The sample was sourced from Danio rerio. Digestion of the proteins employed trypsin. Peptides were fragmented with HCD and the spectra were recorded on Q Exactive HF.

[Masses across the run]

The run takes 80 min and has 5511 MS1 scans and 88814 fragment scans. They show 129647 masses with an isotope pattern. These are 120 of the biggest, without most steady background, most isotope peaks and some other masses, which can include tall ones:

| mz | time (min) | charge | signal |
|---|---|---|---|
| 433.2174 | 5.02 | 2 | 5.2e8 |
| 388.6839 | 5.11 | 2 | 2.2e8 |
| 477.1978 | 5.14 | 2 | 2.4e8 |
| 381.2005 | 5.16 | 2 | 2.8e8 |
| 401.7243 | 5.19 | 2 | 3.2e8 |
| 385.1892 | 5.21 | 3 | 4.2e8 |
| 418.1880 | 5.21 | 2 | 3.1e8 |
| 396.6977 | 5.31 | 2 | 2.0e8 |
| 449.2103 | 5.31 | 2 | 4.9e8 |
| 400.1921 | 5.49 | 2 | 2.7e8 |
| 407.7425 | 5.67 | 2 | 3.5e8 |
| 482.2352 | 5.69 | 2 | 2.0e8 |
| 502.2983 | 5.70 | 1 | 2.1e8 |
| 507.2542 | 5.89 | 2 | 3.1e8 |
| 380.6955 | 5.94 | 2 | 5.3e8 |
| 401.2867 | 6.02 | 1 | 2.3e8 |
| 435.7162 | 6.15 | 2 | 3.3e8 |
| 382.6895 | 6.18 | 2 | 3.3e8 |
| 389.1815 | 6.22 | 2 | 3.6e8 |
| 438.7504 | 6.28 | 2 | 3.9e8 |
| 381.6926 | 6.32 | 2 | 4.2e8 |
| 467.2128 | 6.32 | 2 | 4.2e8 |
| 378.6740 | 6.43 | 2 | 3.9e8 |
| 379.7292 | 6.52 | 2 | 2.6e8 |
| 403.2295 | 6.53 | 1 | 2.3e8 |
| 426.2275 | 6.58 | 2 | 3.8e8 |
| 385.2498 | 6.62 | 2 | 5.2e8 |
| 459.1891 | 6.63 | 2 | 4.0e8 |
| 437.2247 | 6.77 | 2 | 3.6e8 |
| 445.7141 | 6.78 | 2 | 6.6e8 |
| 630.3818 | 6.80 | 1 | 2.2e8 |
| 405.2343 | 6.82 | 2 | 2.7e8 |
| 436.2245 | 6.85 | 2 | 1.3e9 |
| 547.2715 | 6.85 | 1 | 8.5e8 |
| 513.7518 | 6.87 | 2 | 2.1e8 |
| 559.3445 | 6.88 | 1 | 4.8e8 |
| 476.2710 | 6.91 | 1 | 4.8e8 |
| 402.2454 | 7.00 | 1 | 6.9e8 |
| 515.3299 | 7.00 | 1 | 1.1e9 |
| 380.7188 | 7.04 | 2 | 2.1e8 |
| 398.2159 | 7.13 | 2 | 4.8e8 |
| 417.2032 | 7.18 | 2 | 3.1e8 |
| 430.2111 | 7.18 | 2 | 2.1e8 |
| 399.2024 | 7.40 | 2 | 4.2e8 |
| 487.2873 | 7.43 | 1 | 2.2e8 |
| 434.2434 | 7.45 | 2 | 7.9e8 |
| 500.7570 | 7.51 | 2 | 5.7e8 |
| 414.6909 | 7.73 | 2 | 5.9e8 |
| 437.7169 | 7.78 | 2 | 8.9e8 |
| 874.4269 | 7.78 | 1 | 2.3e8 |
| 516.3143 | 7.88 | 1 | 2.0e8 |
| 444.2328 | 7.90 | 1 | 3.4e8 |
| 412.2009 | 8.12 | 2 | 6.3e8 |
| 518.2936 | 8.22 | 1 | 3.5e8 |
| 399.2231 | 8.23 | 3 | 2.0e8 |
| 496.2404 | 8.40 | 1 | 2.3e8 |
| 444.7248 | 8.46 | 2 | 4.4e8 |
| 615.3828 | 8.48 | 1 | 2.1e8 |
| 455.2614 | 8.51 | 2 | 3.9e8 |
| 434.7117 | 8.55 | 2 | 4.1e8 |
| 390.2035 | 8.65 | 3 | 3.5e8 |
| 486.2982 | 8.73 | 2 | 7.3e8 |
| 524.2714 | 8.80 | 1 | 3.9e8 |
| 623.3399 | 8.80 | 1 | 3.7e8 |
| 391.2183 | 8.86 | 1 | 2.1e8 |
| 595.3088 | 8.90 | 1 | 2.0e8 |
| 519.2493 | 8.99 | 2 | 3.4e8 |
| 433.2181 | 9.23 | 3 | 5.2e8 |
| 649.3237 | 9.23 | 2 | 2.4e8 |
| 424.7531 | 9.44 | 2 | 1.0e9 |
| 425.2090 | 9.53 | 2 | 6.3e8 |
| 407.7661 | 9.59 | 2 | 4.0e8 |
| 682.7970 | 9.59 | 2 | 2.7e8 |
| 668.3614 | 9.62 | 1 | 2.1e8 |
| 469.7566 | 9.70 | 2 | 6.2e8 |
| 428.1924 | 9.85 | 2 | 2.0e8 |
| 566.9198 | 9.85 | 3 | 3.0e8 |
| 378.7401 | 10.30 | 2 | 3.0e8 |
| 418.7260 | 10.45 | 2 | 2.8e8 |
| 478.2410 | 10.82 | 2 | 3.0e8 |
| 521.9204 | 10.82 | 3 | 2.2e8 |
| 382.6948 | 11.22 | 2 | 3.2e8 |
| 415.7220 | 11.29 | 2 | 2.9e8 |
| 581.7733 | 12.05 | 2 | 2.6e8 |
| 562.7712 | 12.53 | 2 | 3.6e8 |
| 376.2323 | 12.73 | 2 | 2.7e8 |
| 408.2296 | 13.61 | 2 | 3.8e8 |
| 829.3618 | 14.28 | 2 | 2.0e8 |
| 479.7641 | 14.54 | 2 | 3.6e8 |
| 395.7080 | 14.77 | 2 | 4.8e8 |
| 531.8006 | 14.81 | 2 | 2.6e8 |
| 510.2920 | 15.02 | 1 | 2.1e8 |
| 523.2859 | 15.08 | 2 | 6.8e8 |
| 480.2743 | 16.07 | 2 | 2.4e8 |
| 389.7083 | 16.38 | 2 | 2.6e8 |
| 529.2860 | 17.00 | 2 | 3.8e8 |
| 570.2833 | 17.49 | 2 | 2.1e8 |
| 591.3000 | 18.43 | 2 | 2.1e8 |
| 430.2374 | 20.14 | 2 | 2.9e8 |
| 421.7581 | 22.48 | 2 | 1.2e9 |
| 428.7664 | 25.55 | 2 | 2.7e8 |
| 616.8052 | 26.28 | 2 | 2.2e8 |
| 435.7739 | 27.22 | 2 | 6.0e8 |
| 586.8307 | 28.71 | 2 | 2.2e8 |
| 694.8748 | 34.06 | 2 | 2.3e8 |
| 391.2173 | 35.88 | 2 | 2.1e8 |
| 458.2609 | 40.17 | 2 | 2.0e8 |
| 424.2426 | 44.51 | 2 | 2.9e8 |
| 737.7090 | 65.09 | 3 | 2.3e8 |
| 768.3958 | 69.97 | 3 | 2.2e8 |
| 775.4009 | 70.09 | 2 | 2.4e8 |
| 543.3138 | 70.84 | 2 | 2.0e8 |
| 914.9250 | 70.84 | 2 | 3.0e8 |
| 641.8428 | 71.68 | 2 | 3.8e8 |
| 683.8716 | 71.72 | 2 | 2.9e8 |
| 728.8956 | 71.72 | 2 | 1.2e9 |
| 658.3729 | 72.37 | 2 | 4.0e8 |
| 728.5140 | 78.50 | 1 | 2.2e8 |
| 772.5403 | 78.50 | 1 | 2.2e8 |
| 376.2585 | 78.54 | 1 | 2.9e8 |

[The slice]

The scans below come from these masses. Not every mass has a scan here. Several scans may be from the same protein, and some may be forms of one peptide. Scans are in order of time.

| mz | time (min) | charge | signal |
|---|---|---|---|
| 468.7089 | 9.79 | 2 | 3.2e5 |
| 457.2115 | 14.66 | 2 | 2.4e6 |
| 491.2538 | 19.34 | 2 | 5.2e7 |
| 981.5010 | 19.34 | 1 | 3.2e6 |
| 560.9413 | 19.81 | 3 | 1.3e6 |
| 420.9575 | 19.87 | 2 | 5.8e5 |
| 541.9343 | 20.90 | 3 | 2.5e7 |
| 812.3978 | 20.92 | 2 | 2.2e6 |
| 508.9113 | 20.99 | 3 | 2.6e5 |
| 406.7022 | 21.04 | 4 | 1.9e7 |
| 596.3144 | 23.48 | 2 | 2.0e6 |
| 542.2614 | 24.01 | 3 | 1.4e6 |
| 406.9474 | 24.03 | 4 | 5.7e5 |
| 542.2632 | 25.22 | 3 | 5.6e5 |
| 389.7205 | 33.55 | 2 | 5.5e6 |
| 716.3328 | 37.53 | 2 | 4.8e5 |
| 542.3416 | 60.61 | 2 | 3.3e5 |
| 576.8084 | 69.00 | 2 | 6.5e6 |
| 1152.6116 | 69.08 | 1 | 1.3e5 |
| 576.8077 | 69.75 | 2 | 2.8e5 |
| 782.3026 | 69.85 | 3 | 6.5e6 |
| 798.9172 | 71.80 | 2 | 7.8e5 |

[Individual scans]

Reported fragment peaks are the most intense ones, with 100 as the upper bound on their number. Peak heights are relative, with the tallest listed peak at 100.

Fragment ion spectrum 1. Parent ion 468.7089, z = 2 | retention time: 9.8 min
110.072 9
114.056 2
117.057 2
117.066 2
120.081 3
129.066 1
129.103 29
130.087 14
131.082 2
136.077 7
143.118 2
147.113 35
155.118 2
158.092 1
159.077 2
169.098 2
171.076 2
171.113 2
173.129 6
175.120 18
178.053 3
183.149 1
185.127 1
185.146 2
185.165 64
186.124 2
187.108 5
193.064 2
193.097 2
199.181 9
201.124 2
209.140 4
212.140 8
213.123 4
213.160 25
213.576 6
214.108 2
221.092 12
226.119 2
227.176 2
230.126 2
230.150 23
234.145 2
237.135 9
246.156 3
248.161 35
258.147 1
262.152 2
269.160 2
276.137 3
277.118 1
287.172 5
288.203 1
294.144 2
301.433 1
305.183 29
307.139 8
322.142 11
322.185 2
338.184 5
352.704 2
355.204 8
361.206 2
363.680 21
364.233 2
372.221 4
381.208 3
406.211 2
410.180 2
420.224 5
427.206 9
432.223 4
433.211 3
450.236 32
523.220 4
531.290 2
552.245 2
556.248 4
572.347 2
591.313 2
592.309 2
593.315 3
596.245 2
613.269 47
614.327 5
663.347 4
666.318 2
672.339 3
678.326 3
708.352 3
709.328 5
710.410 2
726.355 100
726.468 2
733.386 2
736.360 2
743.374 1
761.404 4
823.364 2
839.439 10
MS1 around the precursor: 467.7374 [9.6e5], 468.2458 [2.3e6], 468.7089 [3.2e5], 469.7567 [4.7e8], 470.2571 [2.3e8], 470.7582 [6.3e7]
Assignment: [+42.0106]-AGGSVSEC[+57.0215]K [0.90]
Protein: Ras-related protein Rab (rab32a, Q7ZW88)
Marked peaks: 114.06 (b1), 129.10 (y1-H2O), 130.09 (y1-NH3), 147.11 (y1), 171.08 (b2), 307.14 (y2), 523.22 (y4), 709.33 (y6), 823.36 (y8)

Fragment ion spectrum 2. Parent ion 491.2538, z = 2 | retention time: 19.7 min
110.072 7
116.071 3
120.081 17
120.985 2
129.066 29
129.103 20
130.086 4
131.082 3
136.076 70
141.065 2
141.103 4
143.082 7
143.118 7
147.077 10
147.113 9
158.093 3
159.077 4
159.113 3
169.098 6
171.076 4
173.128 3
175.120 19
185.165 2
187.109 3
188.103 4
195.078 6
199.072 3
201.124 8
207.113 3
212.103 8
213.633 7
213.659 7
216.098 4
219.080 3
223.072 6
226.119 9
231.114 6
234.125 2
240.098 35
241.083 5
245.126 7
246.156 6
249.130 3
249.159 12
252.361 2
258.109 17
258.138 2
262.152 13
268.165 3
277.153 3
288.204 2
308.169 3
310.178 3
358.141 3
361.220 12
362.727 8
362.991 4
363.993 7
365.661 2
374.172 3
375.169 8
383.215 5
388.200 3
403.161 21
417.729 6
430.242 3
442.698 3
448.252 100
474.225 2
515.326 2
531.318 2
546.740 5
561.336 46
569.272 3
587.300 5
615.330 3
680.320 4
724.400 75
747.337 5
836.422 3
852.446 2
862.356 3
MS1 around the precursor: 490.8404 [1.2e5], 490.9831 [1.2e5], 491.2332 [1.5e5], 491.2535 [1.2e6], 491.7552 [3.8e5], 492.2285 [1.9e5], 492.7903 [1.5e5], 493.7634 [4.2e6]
Assignment: EQYISVSR [0.99]
Protein: pancreatic elastase (cela1.3, Q6DGW4)
Marked peaks: 136.08 (imm. Y), 158.09 (y1-NH3), 159.11 (internal SV-CO), 169.10 (internal SV-H2O), 173.13 (internal IS-CO), 175.12 (y1), 187.11 (internal SV), 201.12 (internal IS), 240.10 (b2-H2O), 241.08 (b2-NH3), 245.13 (y2-NH3), 249.16 (internal YI-CO), 258.11 (b2), 262.15 (y2), 277.15 (internal YI), 361.22 (y3), 403.16 (b3-H2O), 417.73 (y7-H2O 2+), 430.24 (y4-H2O), 448.25 (y4), 561.34 (y5), 724.40 (y6)

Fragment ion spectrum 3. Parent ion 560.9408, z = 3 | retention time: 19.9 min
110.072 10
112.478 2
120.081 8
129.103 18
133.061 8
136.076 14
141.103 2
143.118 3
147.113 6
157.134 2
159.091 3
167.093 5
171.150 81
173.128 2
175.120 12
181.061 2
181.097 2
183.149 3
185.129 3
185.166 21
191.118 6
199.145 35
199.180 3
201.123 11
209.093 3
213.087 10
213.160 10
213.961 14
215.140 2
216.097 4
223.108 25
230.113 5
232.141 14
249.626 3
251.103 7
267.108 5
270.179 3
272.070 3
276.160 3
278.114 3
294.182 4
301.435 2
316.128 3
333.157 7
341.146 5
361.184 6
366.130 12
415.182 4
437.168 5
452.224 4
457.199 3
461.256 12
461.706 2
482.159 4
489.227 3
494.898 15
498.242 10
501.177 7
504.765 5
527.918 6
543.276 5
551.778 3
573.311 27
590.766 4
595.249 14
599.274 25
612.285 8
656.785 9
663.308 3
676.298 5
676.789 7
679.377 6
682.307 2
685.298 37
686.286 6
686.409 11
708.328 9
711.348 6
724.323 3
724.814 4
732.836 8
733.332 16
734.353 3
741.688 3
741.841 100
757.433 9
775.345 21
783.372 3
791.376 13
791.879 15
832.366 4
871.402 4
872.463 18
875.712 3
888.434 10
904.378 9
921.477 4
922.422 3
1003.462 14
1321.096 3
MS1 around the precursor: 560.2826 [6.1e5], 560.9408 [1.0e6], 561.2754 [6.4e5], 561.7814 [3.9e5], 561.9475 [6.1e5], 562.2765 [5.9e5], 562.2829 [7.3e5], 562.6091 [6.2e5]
Assignment: VVLGDH[+57.0215]DIYNHEGR [0.85]
Protein: pancreatic elastase (cela1.3, Q6DGW4)
Marked peaks: 110.07 (imm. H), 136.08 (imm. Y), 171.15 (a2), 175.12 (y1), 181.10 (y3 2+), 185.17 (internal VL-CO), 199.15 (b2), 213.16 (internal VL), 232.14 (y2), 249.63 (y4 2+), 267.11 (internal HE), 278.11 (internal YN), 361.18 (y3), 457.20 (y11 3+), 494.90 (y12 3+), 498.24 (y4), 527.92 (y13 3+), 590.77 (y9-NH3 2+), 599.27 (y9 2+), 612.29 (y5), 656.79 (y10 2+), 676.30 (y11-H2O 2+), 676.79 (y11-NH3 2+), 685.30 (y11 2+), 732.84 (y12-H2O 2+), 733.33 (y12-NH3 2+), 741.84 (y12 2+), 775.35 (y6), 791.38 (y13 2+), 791.88 (y13 2+ iso1), 871.40 (y7-NH3), 888.43 (y7), 1003.46 (y8)

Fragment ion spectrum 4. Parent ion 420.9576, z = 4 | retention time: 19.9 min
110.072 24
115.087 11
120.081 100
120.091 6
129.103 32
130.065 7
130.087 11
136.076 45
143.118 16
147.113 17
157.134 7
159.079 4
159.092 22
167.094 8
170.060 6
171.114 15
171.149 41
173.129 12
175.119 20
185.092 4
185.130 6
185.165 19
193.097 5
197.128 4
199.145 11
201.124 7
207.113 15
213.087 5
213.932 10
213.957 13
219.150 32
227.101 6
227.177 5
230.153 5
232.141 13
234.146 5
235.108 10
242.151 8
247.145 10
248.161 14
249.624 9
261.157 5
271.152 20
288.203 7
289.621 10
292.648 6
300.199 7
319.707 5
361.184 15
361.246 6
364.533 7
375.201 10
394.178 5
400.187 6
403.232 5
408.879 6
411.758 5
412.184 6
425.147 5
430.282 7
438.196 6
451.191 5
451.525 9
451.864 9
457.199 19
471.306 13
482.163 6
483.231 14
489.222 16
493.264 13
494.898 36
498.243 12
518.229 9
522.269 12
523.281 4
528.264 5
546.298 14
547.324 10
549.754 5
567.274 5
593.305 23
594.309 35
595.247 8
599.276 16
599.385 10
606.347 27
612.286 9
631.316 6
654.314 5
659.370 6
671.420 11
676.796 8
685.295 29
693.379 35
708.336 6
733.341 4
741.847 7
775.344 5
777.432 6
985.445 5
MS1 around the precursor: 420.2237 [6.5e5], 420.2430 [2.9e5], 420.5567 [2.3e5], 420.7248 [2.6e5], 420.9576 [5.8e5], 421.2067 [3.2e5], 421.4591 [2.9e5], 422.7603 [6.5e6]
Assignment: VVLGDH[+57.0215]DIYNHEGR [0.50]; or VVLGDHD[+57.0215]IYNHEGR [0.20]
Protein: pancreatic elastase (cela1.3, Q6DGW4), if the peptide is right
Marked peaks for the first candidate: 110.07 (imm. H), 136.08 (imm. Y), 171.15 (a2), 175.12 (y1), 199.15 (b2), 232.14 (y2), 249.62 (y4 2+), 361.18 (y3), 438.20 (y10 3+), 457.20 (y11 3+), 482.16 (internal GDH[+57.0215]D), 494.90 (y12 3+), 498.24 (y4), 599.28 (y9 2+), 612.29 (y5), 685.30 (y11 2+), 741.85 (y12 2+), 775.34 (y6), 985.45 (y8-H2O)

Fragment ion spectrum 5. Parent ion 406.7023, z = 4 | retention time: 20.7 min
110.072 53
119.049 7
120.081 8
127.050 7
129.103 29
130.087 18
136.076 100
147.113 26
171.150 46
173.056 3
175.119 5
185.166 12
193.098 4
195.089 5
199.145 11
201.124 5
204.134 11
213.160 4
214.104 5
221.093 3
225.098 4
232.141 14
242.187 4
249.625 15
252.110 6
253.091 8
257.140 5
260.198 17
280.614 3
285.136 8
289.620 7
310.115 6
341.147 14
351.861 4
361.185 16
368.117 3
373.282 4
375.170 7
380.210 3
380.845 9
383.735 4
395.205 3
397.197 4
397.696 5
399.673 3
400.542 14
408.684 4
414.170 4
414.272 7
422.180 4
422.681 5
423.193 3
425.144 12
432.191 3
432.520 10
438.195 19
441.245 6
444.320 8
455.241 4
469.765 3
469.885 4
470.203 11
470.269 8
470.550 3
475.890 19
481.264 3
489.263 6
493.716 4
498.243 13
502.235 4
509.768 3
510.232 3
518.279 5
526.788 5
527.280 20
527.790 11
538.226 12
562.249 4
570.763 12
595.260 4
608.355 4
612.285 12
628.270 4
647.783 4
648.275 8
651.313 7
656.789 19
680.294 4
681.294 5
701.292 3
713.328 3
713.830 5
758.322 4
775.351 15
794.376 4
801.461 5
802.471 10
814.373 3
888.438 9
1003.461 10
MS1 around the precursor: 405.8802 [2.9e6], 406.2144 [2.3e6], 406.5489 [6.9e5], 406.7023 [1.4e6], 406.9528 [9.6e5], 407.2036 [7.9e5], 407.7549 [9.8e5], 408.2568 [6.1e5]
Relative to scan 3, this peptide measures about 57.02 Da lighter. Shared peaks include that scan's y2, y3, y4, y4 2+, y5, y6, y7 and y8. Moved by the same mass, divided by the ion's charge: scan 3's y9 2+ to 570.76, y11 2+ to 656.79, y11 3+ to 438.20, y12 2+ to 713.33, y12 3+ to 475.89.
Assignment: VVLGDHDIYNHEGR [0.99]
Protein: pancreatic elastase (cela1.3, Q6DGW4)
Marked peaks: 110.07 (imm. H), 136.08 (imm. Y), 171.15 (a2), 173.06 (internal GD), 175.12 (y1), 185.17 (internal VL-CO), 199.15 (b2), 213.16 (internal VL), 225.10 (internal DH-CO), 232.14 (y2), 249.63 (y4 2+), 252.11 (internal NH), 253.09 (internal DH), 310.12 (internal GDH), 361.19 (y3), 380.85 (y9 3+), 425.14 (internal GDHD), 438.20 (y11 3+), 475.89 (y12 3+), 493.72 (y8-NH3 2+), 498.24 (y4), 502.24 (y8 2+), 562.25 (y9-NH3 2+), 570.76 (y9 2+), 595.26 (y5-NH3), 612.29 (y5), 647.78 (y11-H2O 2+), 648.28 (y11-NH3 2+), 656.79 (y11 2+), 713.33 (y12 2+), 713.83 (y12 2+ iso1), 758.32 (y6-NH3), 775.35 (y6), 888.44 (y7), 1003.46 (y8)

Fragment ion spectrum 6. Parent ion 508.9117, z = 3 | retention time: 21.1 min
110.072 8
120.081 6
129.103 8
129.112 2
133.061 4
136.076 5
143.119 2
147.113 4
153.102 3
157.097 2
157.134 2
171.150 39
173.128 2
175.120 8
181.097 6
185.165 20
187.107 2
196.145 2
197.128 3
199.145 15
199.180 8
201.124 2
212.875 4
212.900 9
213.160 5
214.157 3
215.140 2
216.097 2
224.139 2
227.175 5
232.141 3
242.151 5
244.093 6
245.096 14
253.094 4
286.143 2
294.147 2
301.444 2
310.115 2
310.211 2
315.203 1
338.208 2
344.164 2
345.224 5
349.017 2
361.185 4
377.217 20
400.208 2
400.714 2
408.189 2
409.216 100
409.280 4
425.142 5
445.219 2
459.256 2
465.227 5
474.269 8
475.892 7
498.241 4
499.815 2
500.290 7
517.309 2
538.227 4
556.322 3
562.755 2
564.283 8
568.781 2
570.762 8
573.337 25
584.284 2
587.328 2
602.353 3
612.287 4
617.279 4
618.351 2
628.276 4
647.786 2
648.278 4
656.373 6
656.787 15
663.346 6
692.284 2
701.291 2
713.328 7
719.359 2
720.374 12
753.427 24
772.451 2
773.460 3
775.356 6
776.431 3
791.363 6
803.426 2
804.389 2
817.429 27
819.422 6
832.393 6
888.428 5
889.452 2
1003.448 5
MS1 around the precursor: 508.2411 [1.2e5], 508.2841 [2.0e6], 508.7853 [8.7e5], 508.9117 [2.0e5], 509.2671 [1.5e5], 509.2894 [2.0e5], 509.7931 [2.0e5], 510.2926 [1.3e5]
Against scan 5, this peptide measures about 99.07 Da lighter. Shared peaks include scan 5's y5, y6, y7, y8, y9 2+, y11 2+, y12 2+ and y12 3+.
Assignment: VLGDHDIYNHEGR [0.99]
Protein: pancreatic elastase (cela1.3, Q6DGW4)
Marked peaks: 110.07 (imm. H), 129.11 (imm. R), 136.08 (imm. Y), 175.12 (y1), 181.10 (y3 2+), 185.17 (a2), 213.16 (b2), 232.14 (y2), 361.19 (y3), 475.89 (y12 3+), 498.24 (y4), 570.76 (y9 2+), 612.29 (y5), 628.28 (y10 2+), 647.79 (y11-H2O 2+), 648.28 (y11-NH3 2+), 656.79 (y11 2+), 713.33 (y12 2+), 775.36 (y6), 888.43 (y7), 1003.45 (y8)

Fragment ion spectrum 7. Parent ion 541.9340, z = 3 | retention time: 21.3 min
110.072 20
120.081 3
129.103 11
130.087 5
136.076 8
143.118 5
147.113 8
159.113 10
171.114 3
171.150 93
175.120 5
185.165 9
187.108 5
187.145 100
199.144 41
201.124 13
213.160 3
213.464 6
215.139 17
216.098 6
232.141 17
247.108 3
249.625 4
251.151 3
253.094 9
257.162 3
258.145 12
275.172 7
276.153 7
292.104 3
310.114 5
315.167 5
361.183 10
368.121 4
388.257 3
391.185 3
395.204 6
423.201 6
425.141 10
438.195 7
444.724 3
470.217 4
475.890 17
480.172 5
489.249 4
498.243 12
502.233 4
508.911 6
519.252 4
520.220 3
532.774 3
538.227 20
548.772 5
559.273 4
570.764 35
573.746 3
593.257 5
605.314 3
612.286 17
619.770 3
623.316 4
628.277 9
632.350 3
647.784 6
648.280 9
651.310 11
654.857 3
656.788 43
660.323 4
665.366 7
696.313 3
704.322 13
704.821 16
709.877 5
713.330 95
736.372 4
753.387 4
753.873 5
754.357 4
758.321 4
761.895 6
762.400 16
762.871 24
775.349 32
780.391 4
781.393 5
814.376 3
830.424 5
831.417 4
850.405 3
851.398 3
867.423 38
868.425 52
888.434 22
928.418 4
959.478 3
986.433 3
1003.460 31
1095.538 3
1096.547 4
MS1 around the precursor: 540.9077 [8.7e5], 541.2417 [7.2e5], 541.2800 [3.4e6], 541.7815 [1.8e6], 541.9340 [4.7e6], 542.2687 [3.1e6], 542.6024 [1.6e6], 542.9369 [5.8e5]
Same neutral mass as scan 5, at another charge. Recurring here: that scan's y7, y8, y8 2+, y9 2+, y11 2+, y11 3+, y12 2+ and y12 3+.
Assignment: VVLGDHDIYNHEGR [0.99]
Protein: pancreatic elastase (cela1.3, Q6DGW4)
Marked peaks: 110.07 (imm. H), 136.08 (imm. Y), 143.12 (internal LG-CO), 171.11 (internal LG), 171.15 (a2), 175.12 (y1), 185.17 (internal VL-CO), 199.14 (b2), 213.16 (internal VL), 232.14 (y2), 249.63 (y4 2+), 253.09 (internal DH), 310.11 (internal GDH), 361.18 (y3), 368.12 (internal DHD), 423.20 (internal LGDH), 425.14 (internal GDHD), 438.20 (y11 3+), 444.72 (y7 2+), 475.89 (y12 3+), 498.24 (y4), 502.23 (y8 2+), 508.91 (y13 3+), 570.76 (y9 2+), 612.29 (y5), 619.77 (y10-NH3 2+), 628.28 (y10 2+), 647.78 (y11-H2O 2+), 648.28 (y11-NH3 2+), 656.79 (y11 2+), 704.32 (y12-H2O 2+), 704.82 (y12-NH3 2+), 713.33 (y12 2+), 754.36 (y13-NH3 2+), 758.32 (y6-NH3), 762.87 (y13 2+), 775.35 (y6), 888.43 (y7), 986.43 (y8-NH3), 1003.46 (y8)

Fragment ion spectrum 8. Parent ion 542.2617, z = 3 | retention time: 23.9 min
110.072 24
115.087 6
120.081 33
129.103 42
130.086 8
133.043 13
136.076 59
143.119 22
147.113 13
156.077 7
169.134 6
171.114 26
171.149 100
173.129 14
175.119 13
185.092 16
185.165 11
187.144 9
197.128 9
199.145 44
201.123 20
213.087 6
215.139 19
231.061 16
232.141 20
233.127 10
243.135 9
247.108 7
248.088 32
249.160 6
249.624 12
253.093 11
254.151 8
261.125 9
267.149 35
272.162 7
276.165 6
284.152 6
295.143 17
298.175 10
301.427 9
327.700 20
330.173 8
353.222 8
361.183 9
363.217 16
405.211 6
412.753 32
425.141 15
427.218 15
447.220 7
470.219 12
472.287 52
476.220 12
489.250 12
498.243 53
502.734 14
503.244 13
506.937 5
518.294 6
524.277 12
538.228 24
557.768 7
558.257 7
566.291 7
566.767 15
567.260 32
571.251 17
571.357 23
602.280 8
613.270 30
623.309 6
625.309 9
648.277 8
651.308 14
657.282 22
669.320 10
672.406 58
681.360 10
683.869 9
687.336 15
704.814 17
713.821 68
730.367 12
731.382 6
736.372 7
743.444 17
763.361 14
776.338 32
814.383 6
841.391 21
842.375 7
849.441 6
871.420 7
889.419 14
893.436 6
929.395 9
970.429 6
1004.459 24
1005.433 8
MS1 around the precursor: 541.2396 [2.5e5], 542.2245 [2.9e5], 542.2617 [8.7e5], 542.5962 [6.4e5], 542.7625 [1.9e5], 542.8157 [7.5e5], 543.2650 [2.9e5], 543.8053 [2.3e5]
Relative to scan 7, this peptide measures about 0.98 Da heavier. Recurring here: that scan's b2, y1, y2, y3, y4 and y4 2+. Moved by the same mass, divided by the ion's charge: that scan's y5 to 613.27, y6 to 776.34, y7 to 889.42, y8 to 1004.46, y8 2+ to 502.73.
Assignment: VVLGDHDIYN[+0.9840]HEGR [0.99]
Protein: pancreatic elastase (cela1.3, Q6DGW4)
Marked peaks: 110.07 (imm. H), 136.08 (imm. Y), 171.15 (a2), 175.12 (y1), 199.15 (b2), 232.14 (y2), 249.62 (y4 2+), 361.18 (y3), 425.14 (internal GDHD), 476.22 (y12 3+), 498.24 (y4), 502.73 (y8 2+), 571.25 (y9 2+), 613.27 (y5), 648.28 (y11-H2O 2+), 657.28 (y11 2+), 704.81 (y12-H2O 2+), 713.82 (y12 2+), 736.37 (b7), 763.36 (y13 2+), 776.34 (y6), 849.44 (b8), 871.42 (y7-H2O), 889.42 (y7), 1004.46 (y8)

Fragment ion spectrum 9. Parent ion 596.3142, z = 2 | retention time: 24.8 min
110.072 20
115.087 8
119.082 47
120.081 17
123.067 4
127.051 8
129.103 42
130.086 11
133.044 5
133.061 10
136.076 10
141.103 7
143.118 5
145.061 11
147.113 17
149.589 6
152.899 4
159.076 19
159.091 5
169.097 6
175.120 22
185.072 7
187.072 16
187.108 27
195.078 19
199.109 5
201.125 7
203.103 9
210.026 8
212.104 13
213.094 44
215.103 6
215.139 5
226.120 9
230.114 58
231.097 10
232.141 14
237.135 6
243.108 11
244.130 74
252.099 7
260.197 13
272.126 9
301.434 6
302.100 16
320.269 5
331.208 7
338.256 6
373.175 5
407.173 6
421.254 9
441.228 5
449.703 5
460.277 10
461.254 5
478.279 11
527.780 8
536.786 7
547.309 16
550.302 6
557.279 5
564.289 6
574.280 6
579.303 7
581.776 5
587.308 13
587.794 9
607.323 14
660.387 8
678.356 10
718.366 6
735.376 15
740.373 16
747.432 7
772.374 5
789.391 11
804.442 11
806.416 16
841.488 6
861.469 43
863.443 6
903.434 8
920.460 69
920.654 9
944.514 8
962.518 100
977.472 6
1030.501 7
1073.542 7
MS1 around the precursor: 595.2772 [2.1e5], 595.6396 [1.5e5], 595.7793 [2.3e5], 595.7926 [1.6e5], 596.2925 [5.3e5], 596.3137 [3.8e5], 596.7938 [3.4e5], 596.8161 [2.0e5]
Assignment: TQTGGSLSAELK [0.99]
Protein: pancreatic elastase (cela1.3, Q6DGW4)
Marked peaks: 129.10 (y1-H2O), 130.09 (y1-NH3), 147.11 (y1), 212.10 (b2-H2O), 230.11 (b2), 260.20 (y2), 460.28 (y4), 536.79 (y11-H2O 2+), 547.31 (y5), 587.31 (prec-H2O 2+), 660.39 (y6), 747.43 (y7), 804.44 (y8), 861.47 (y9), 944.51 (y10-H2O), 962.52 (y10), 1073.54 (y11-NH3)

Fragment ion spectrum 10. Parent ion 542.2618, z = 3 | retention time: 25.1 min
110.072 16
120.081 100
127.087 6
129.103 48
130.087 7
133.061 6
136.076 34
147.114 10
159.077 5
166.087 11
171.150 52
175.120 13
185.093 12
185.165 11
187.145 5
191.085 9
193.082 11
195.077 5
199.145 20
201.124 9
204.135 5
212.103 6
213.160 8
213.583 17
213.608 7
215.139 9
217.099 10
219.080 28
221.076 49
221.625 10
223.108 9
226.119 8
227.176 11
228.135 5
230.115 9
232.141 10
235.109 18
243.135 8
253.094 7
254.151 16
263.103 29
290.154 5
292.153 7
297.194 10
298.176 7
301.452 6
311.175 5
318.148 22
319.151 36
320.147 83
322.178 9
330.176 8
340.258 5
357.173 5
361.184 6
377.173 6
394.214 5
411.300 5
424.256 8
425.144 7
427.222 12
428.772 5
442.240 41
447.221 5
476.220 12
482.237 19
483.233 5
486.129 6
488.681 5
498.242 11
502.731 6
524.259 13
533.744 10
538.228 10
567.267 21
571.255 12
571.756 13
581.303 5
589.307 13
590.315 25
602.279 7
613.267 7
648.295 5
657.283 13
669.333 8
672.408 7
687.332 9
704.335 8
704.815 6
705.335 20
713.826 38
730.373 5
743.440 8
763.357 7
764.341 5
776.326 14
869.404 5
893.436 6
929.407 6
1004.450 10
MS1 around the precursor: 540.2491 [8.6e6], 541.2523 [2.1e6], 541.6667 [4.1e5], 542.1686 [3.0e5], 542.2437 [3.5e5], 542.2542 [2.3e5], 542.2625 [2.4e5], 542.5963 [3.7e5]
Same precursor as scan 8. The peaks in common include that scan's y6, y8, y8 2+, y9 2+, y11 2+, y12 2+, y12 3+ and y13 2+.
Assignment: VVLGDHDIYN[+0.9840]HEGR [0.99]
Protein: pancreatic elastase (cela1.3, Q6DGW4)
Marked peaks: 110.07 (imm. H), 136.08 (imm. Y), 171.15 (a2), 175.12 (y1), 199.15 (b2), 232.14 (y2), 311.18 (b6 2+), 361.18 (y3), 425.14 (internal GDHD), 476.22 (y12 3+), 498.24 (y4), 502.73 (y8 2+), 571.26 (y9 2+), 571.76 (y9 2+ iso1), 613.27 (y5), 657.28 (y11 2+), 704.82 (y12-H2O 2+), 713.83 (y12 2+), 763.36 (y13 2+), 776.33 (y6), 1004.45 (y8)

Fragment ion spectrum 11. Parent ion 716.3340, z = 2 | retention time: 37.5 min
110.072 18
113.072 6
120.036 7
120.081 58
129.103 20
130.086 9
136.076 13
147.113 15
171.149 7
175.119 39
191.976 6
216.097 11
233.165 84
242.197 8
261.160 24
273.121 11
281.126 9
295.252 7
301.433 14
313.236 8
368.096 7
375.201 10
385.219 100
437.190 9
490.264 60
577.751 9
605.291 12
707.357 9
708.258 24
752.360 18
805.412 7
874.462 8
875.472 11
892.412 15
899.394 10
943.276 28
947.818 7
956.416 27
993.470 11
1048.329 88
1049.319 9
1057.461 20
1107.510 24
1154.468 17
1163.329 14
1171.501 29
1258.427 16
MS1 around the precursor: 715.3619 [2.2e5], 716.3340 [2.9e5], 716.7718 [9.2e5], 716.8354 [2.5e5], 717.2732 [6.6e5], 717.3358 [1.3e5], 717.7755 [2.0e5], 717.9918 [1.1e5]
Assignment: FINTGM[+15.9949]FDGANTK [0.99]
Protein: Epidermal retinol dehydrogenase 2 (sdr16c5b, Q7SZ49)
Marked peaks: 120.08 (imm. F), 129.10 (y1-H2O), 130.09 (y1-NH3), 147.11 (y1), 216.10 (internal NT), 233.17 (a2), 261.16 (b2), 273.12 (internal NTG), 375.20 (b3), 490.26 (y5), 577.75 (y11-NH3 2+), 605.29 (y6), 752.36 (y7), 892.41 (y9-CH4SO), 899.39 (y8), 956.42 (y9), 993.47 (y10-CH4SO), 1057.46 (y10), 1107.51 (y11-CH4SO), 1154.47 (y11-NH3), 1171.50 (y11)

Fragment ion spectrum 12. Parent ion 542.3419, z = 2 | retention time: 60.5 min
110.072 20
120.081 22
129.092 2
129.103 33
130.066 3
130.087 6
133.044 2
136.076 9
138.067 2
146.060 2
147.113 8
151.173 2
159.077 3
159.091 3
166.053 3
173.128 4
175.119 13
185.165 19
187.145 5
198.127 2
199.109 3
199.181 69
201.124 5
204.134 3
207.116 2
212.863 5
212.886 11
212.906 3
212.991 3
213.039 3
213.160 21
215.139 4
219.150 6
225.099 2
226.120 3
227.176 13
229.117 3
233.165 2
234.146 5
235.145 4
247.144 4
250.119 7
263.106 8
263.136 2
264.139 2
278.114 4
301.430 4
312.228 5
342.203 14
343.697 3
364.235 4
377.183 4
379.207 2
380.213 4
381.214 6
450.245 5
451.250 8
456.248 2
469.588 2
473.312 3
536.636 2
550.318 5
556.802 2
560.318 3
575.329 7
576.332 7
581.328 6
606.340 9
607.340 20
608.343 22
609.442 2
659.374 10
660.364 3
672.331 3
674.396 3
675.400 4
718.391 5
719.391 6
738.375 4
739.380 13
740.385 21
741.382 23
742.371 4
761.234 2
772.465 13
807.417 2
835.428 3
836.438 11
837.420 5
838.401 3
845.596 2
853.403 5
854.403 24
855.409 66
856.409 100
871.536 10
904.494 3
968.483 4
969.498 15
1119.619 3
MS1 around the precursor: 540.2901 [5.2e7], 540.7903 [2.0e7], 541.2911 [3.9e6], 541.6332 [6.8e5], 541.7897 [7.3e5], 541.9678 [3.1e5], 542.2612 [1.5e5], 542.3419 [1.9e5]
Assignment: VLVIGELGVGK [0.90]
Protein: Ras-related protein Rab (rab32a, Q7ZW88)
Marked peaks: 129.10 (y1-H2O), 130.09 (y1-NH3), 147.11 (y1), 185.17 (a2), 204.13 (y2), 213.16 (b2), 312.23 (b3), 473.31 (y5), 659.37 (y7), 772.47 (y8), 871.54 (y9)

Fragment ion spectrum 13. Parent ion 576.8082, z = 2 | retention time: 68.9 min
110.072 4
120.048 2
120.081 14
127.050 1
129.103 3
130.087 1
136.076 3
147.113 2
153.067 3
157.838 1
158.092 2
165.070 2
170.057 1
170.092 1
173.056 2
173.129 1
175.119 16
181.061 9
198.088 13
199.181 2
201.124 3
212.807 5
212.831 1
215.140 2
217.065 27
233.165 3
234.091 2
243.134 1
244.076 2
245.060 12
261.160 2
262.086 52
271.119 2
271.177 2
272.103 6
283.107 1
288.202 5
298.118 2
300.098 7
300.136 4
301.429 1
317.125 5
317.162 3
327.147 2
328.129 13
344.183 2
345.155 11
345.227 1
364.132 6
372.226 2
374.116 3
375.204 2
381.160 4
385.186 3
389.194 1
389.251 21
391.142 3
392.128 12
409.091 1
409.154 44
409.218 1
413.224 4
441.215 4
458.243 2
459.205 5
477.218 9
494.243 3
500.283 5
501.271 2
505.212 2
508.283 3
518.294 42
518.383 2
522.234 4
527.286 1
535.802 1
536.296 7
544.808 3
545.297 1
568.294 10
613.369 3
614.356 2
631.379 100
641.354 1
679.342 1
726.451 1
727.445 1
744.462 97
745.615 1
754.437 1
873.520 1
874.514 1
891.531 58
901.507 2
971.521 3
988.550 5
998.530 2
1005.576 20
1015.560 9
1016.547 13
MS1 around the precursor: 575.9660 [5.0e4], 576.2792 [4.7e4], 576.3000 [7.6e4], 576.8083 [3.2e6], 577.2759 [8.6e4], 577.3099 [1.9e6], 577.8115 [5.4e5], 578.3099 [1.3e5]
Assignment: M[+15.9949]NFLLETLR [0.99]
Protein: Epidermal retinol dehydrogenase 2 (sdr16c5b, Q7SZ49)
Marked peaks: 120.05 (a1), 120.08 (imm. F), 158.09 (y1-NH3), 175.12 (y1), 198.09 (b2-CH4SO), 215.14 (internal TL), 233.17 (internal FL-CO), 234.09 (a2), 243.13 (internal LE), 244.08 (b2-H2O), 245.06 (b2-NH3), 261.16 (internal FL), 262.09 (b2), 271.18 (y2-NH3), 288.20 (y2), 344.18 (internal LET), 345.16 (b3-CH4SO), 372.23 (y3-NH3), 375.20 (internal NFL), 381.16 (a3), 389.25 (y3), 391.14 (b3-H2O), 392.13 (b3-NH3), 409.15 (b3), 458.24 (b4-CH4SO), 494.24 (a4), 500.28 (y4-H2O), 501.27 (y4-NH3), 505.21 (b4-NH3), 518.29 (y4), 522.23 (b4), 544.81 (prec-CH4SO 2+), 568.29 (prec-NH3 2+), 613.37 (y5-H2O), 614.36 (y5-NH3), 631.38 (y5), 726.45 (y6-H2O), 744.46 (y6), 873.52 (y7-H2O), 891.53 (y7), 988.55 (y8-NH3), 1005.58 (y8)

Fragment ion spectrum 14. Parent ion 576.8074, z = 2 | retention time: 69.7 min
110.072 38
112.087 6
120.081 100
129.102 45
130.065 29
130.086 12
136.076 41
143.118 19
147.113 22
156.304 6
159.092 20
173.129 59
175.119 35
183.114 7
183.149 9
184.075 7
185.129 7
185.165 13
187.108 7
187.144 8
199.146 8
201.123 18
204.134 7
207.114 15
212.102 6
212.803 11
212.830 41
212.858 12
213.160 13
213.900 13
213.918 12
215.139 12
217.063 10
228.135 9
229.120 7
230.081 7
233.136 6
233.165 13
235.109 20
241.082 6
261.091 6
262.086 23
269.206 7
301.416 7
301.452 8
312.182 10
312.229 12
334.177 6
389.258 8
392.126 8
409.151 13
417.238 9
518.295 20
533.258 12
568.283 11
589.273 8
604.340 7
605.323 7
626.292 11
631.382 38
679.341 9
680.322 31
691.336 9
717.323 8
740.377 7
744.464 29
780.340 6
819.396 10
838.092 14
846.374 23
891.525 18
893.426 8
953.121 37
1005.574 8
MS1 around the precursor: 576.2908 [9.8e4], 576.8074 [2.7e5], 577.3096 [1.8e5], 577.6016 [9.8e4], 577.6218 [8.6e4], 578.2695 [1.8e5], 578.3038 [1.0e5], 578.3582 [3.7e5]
Same precursor as scan 13. Shared peaks include scan 13's b3, y1, y3, y4, y5, y6, y7 and y8.
Assignment: M[+15.9949]NFLLETLR [0.99]
Protein: Epidermal retinol dehydrogenase 2 (sdr16c5b, Q7SZ49)
Marked peaks: 112.09 (imm. R-NH3), 120.08 (imm. F), 175.12 (y1), 262.09 (b2), 389.26 (y3), 392.13 (b3-NH3), 409.15 (b3), 518.30 (y4), 631.38 (y5), 744.46 (y6), 891.53 (y7), 1005.57 (y8)

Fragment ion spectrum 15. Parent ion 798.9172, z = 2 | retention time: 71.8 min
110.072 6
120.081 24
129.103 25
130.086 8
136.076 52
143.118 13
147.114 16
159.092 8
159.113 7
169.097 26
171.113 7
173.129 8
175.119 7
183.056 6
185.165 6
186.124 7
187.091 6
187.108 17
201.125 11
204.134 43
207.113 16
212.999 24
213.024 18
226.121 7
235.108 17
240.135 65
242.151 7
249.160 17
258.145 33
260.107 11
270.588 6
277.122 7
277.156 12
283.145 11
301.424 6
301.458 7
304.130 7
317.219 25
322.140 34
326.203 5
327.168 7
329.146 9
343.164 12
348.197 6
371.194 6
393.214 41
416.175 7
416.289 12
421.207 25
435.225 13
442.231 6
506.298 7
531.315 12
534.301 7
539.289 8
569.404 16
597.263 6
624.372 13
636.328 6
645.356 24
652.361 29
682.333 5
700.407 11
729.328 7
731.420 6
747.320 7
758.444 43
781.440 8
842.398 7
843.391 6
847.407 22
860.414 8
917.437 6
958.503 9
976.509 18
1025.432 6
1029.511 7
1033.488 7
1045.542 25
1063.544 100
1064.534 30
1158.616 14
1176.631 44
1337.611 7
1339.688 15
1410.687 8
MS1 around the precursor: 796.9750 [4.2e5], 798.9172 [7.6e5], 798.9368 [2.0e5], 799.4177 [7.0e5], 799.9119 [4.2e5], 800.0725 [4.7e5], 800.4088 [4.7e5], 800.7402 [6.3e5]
Assignment: VSAYISW[+31.9898]INDVIGK [0.90]
Protein: pancreatic elastase (cela1.3, Q6DGW4)
Marked peaks: 129.10 (y1-H2O), 130.09 (y1-NH3), 136.08 (imm. Y), 143.12 (internal IG-CO), 147.11 (y1), 159.09 (imm. W), 159.11 (a2), 169.10 (b2-H2O), 171.11 (internal IG), 173.13 (internal IS-CO), 186.12 (y2-H2O), 187.11 (b2), 201.13 (internal IS), 204.13 (y2), 207.11 (internal AY-CO), 235.11 (internal AY), 240.14 (b3-H2O), 249.16 (internal YI-CO), 258.15 (b3), 277.16 (internal YI), 304.13 (internal SAY-H2O), 317.22 (y3), 322.14 (internal SAY), 329.15 (internal NDV), 343.16 (internal IND), 393.21 (a4), 416.29 (y4), 421.21 (b4), 435.23 (internal SAYI), 442.23 (internal INDV), 506.30 (a5), 531.32 (y5), 534.30 (b5), 645.36 (y6), 758.44 (y7), 958.50 (y8-H2O), 976.51 (y8), 1045.54 (y9-H2O), 1063.54 (y9), 1158.62 (y10-H2O), 1176.63 (y10), 1339.69 (y11)

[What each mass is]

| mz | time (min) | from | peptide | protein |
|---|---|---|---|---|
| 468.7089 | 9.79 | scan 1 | [+42.0106]-AGGSVSEC[+57.0215]K | rab32a |
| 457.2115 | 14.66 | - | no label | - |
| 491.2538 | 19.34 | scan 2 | EQYISVSR | cela1.3 |
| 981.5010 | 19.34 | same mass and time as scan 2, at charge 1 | EQYISVSR | cela1.3 |
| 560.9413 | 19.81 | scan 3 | VVLGDH[+57.0215]DIYNHEGR | cela1.3 |
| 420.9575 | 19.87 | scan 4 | VVLGDH[+57.0215]DIYNHEGR (only a guess) | cela1.3, if the peptide is right |
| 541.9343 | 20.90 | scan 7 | VVLGDHDIYNHEGR | cela1.3 |
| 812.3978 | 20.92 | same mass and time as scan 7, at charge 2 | VVLGDHDIYNHEGR | cela1.3 |
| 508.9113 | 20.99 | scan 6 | VLGDHDIYNHEGR | cela1.3 |
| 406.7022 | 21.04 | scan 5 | VVLGDHDIYNHEGR | cela1.3 |
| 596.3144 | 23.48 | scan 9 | TQTGGSLSAELK | cela1.3 |
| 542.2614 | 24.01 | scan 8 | VVLGDHDIYN[+0.9840]HEGR | cela1.3 |
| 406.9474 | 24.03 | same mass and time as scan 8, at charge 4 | VVLGDHDIYN[+0.9840]HEGR | cela1.3 |
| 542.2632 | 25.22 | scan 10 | VVLGDHDIYN[+0.9840]HEGR | cela1.3 |
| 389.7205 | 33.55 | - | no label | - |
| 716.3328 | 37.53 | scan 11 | FINTGM[+15.9949]FDGANTK | sdr16c5b |
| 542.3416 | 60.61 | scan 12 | VLVIGELGVGK | rab32a |
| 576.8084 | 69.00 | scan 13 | M[+15.9949]NFLLETLR | sdr16c5b |
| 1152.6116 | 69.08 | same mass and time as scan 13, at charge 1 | M[+15.9949]NFLLETLR | sdr16c5b |
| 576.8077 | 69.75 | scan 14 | M[+15.9949]NFLLETLR | sdr16c5b |
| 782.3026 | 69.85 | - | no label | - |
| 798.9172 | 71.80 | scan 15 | VSAYISW[+31.9898]INDVIGK | cela1.3 |

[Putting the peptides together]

- Scans 1 and 12: 2 peptides of Ras-related protein Rab (rab32a, Q7ZW88). These scans cover residues 2-10 and 16-26 of its 213 residues.
- Scans 2, 3, 5, 6, 7, 8, 9, 10 and 15: 5 peptides of pancreatic elastase (cela1.3, Q6DGW4). These scans cover residues 84-105, 164-175 and 254-267 of its 267 residues. Scan 4 may belong here too.
- Scans 11, 13 and 14: 2 peptides of Epidermal retinol dehydrogenase 2 (sdr16c5b, Q7SZ49). These scans cover residues 1-9 and 221-233 of its 306 residues.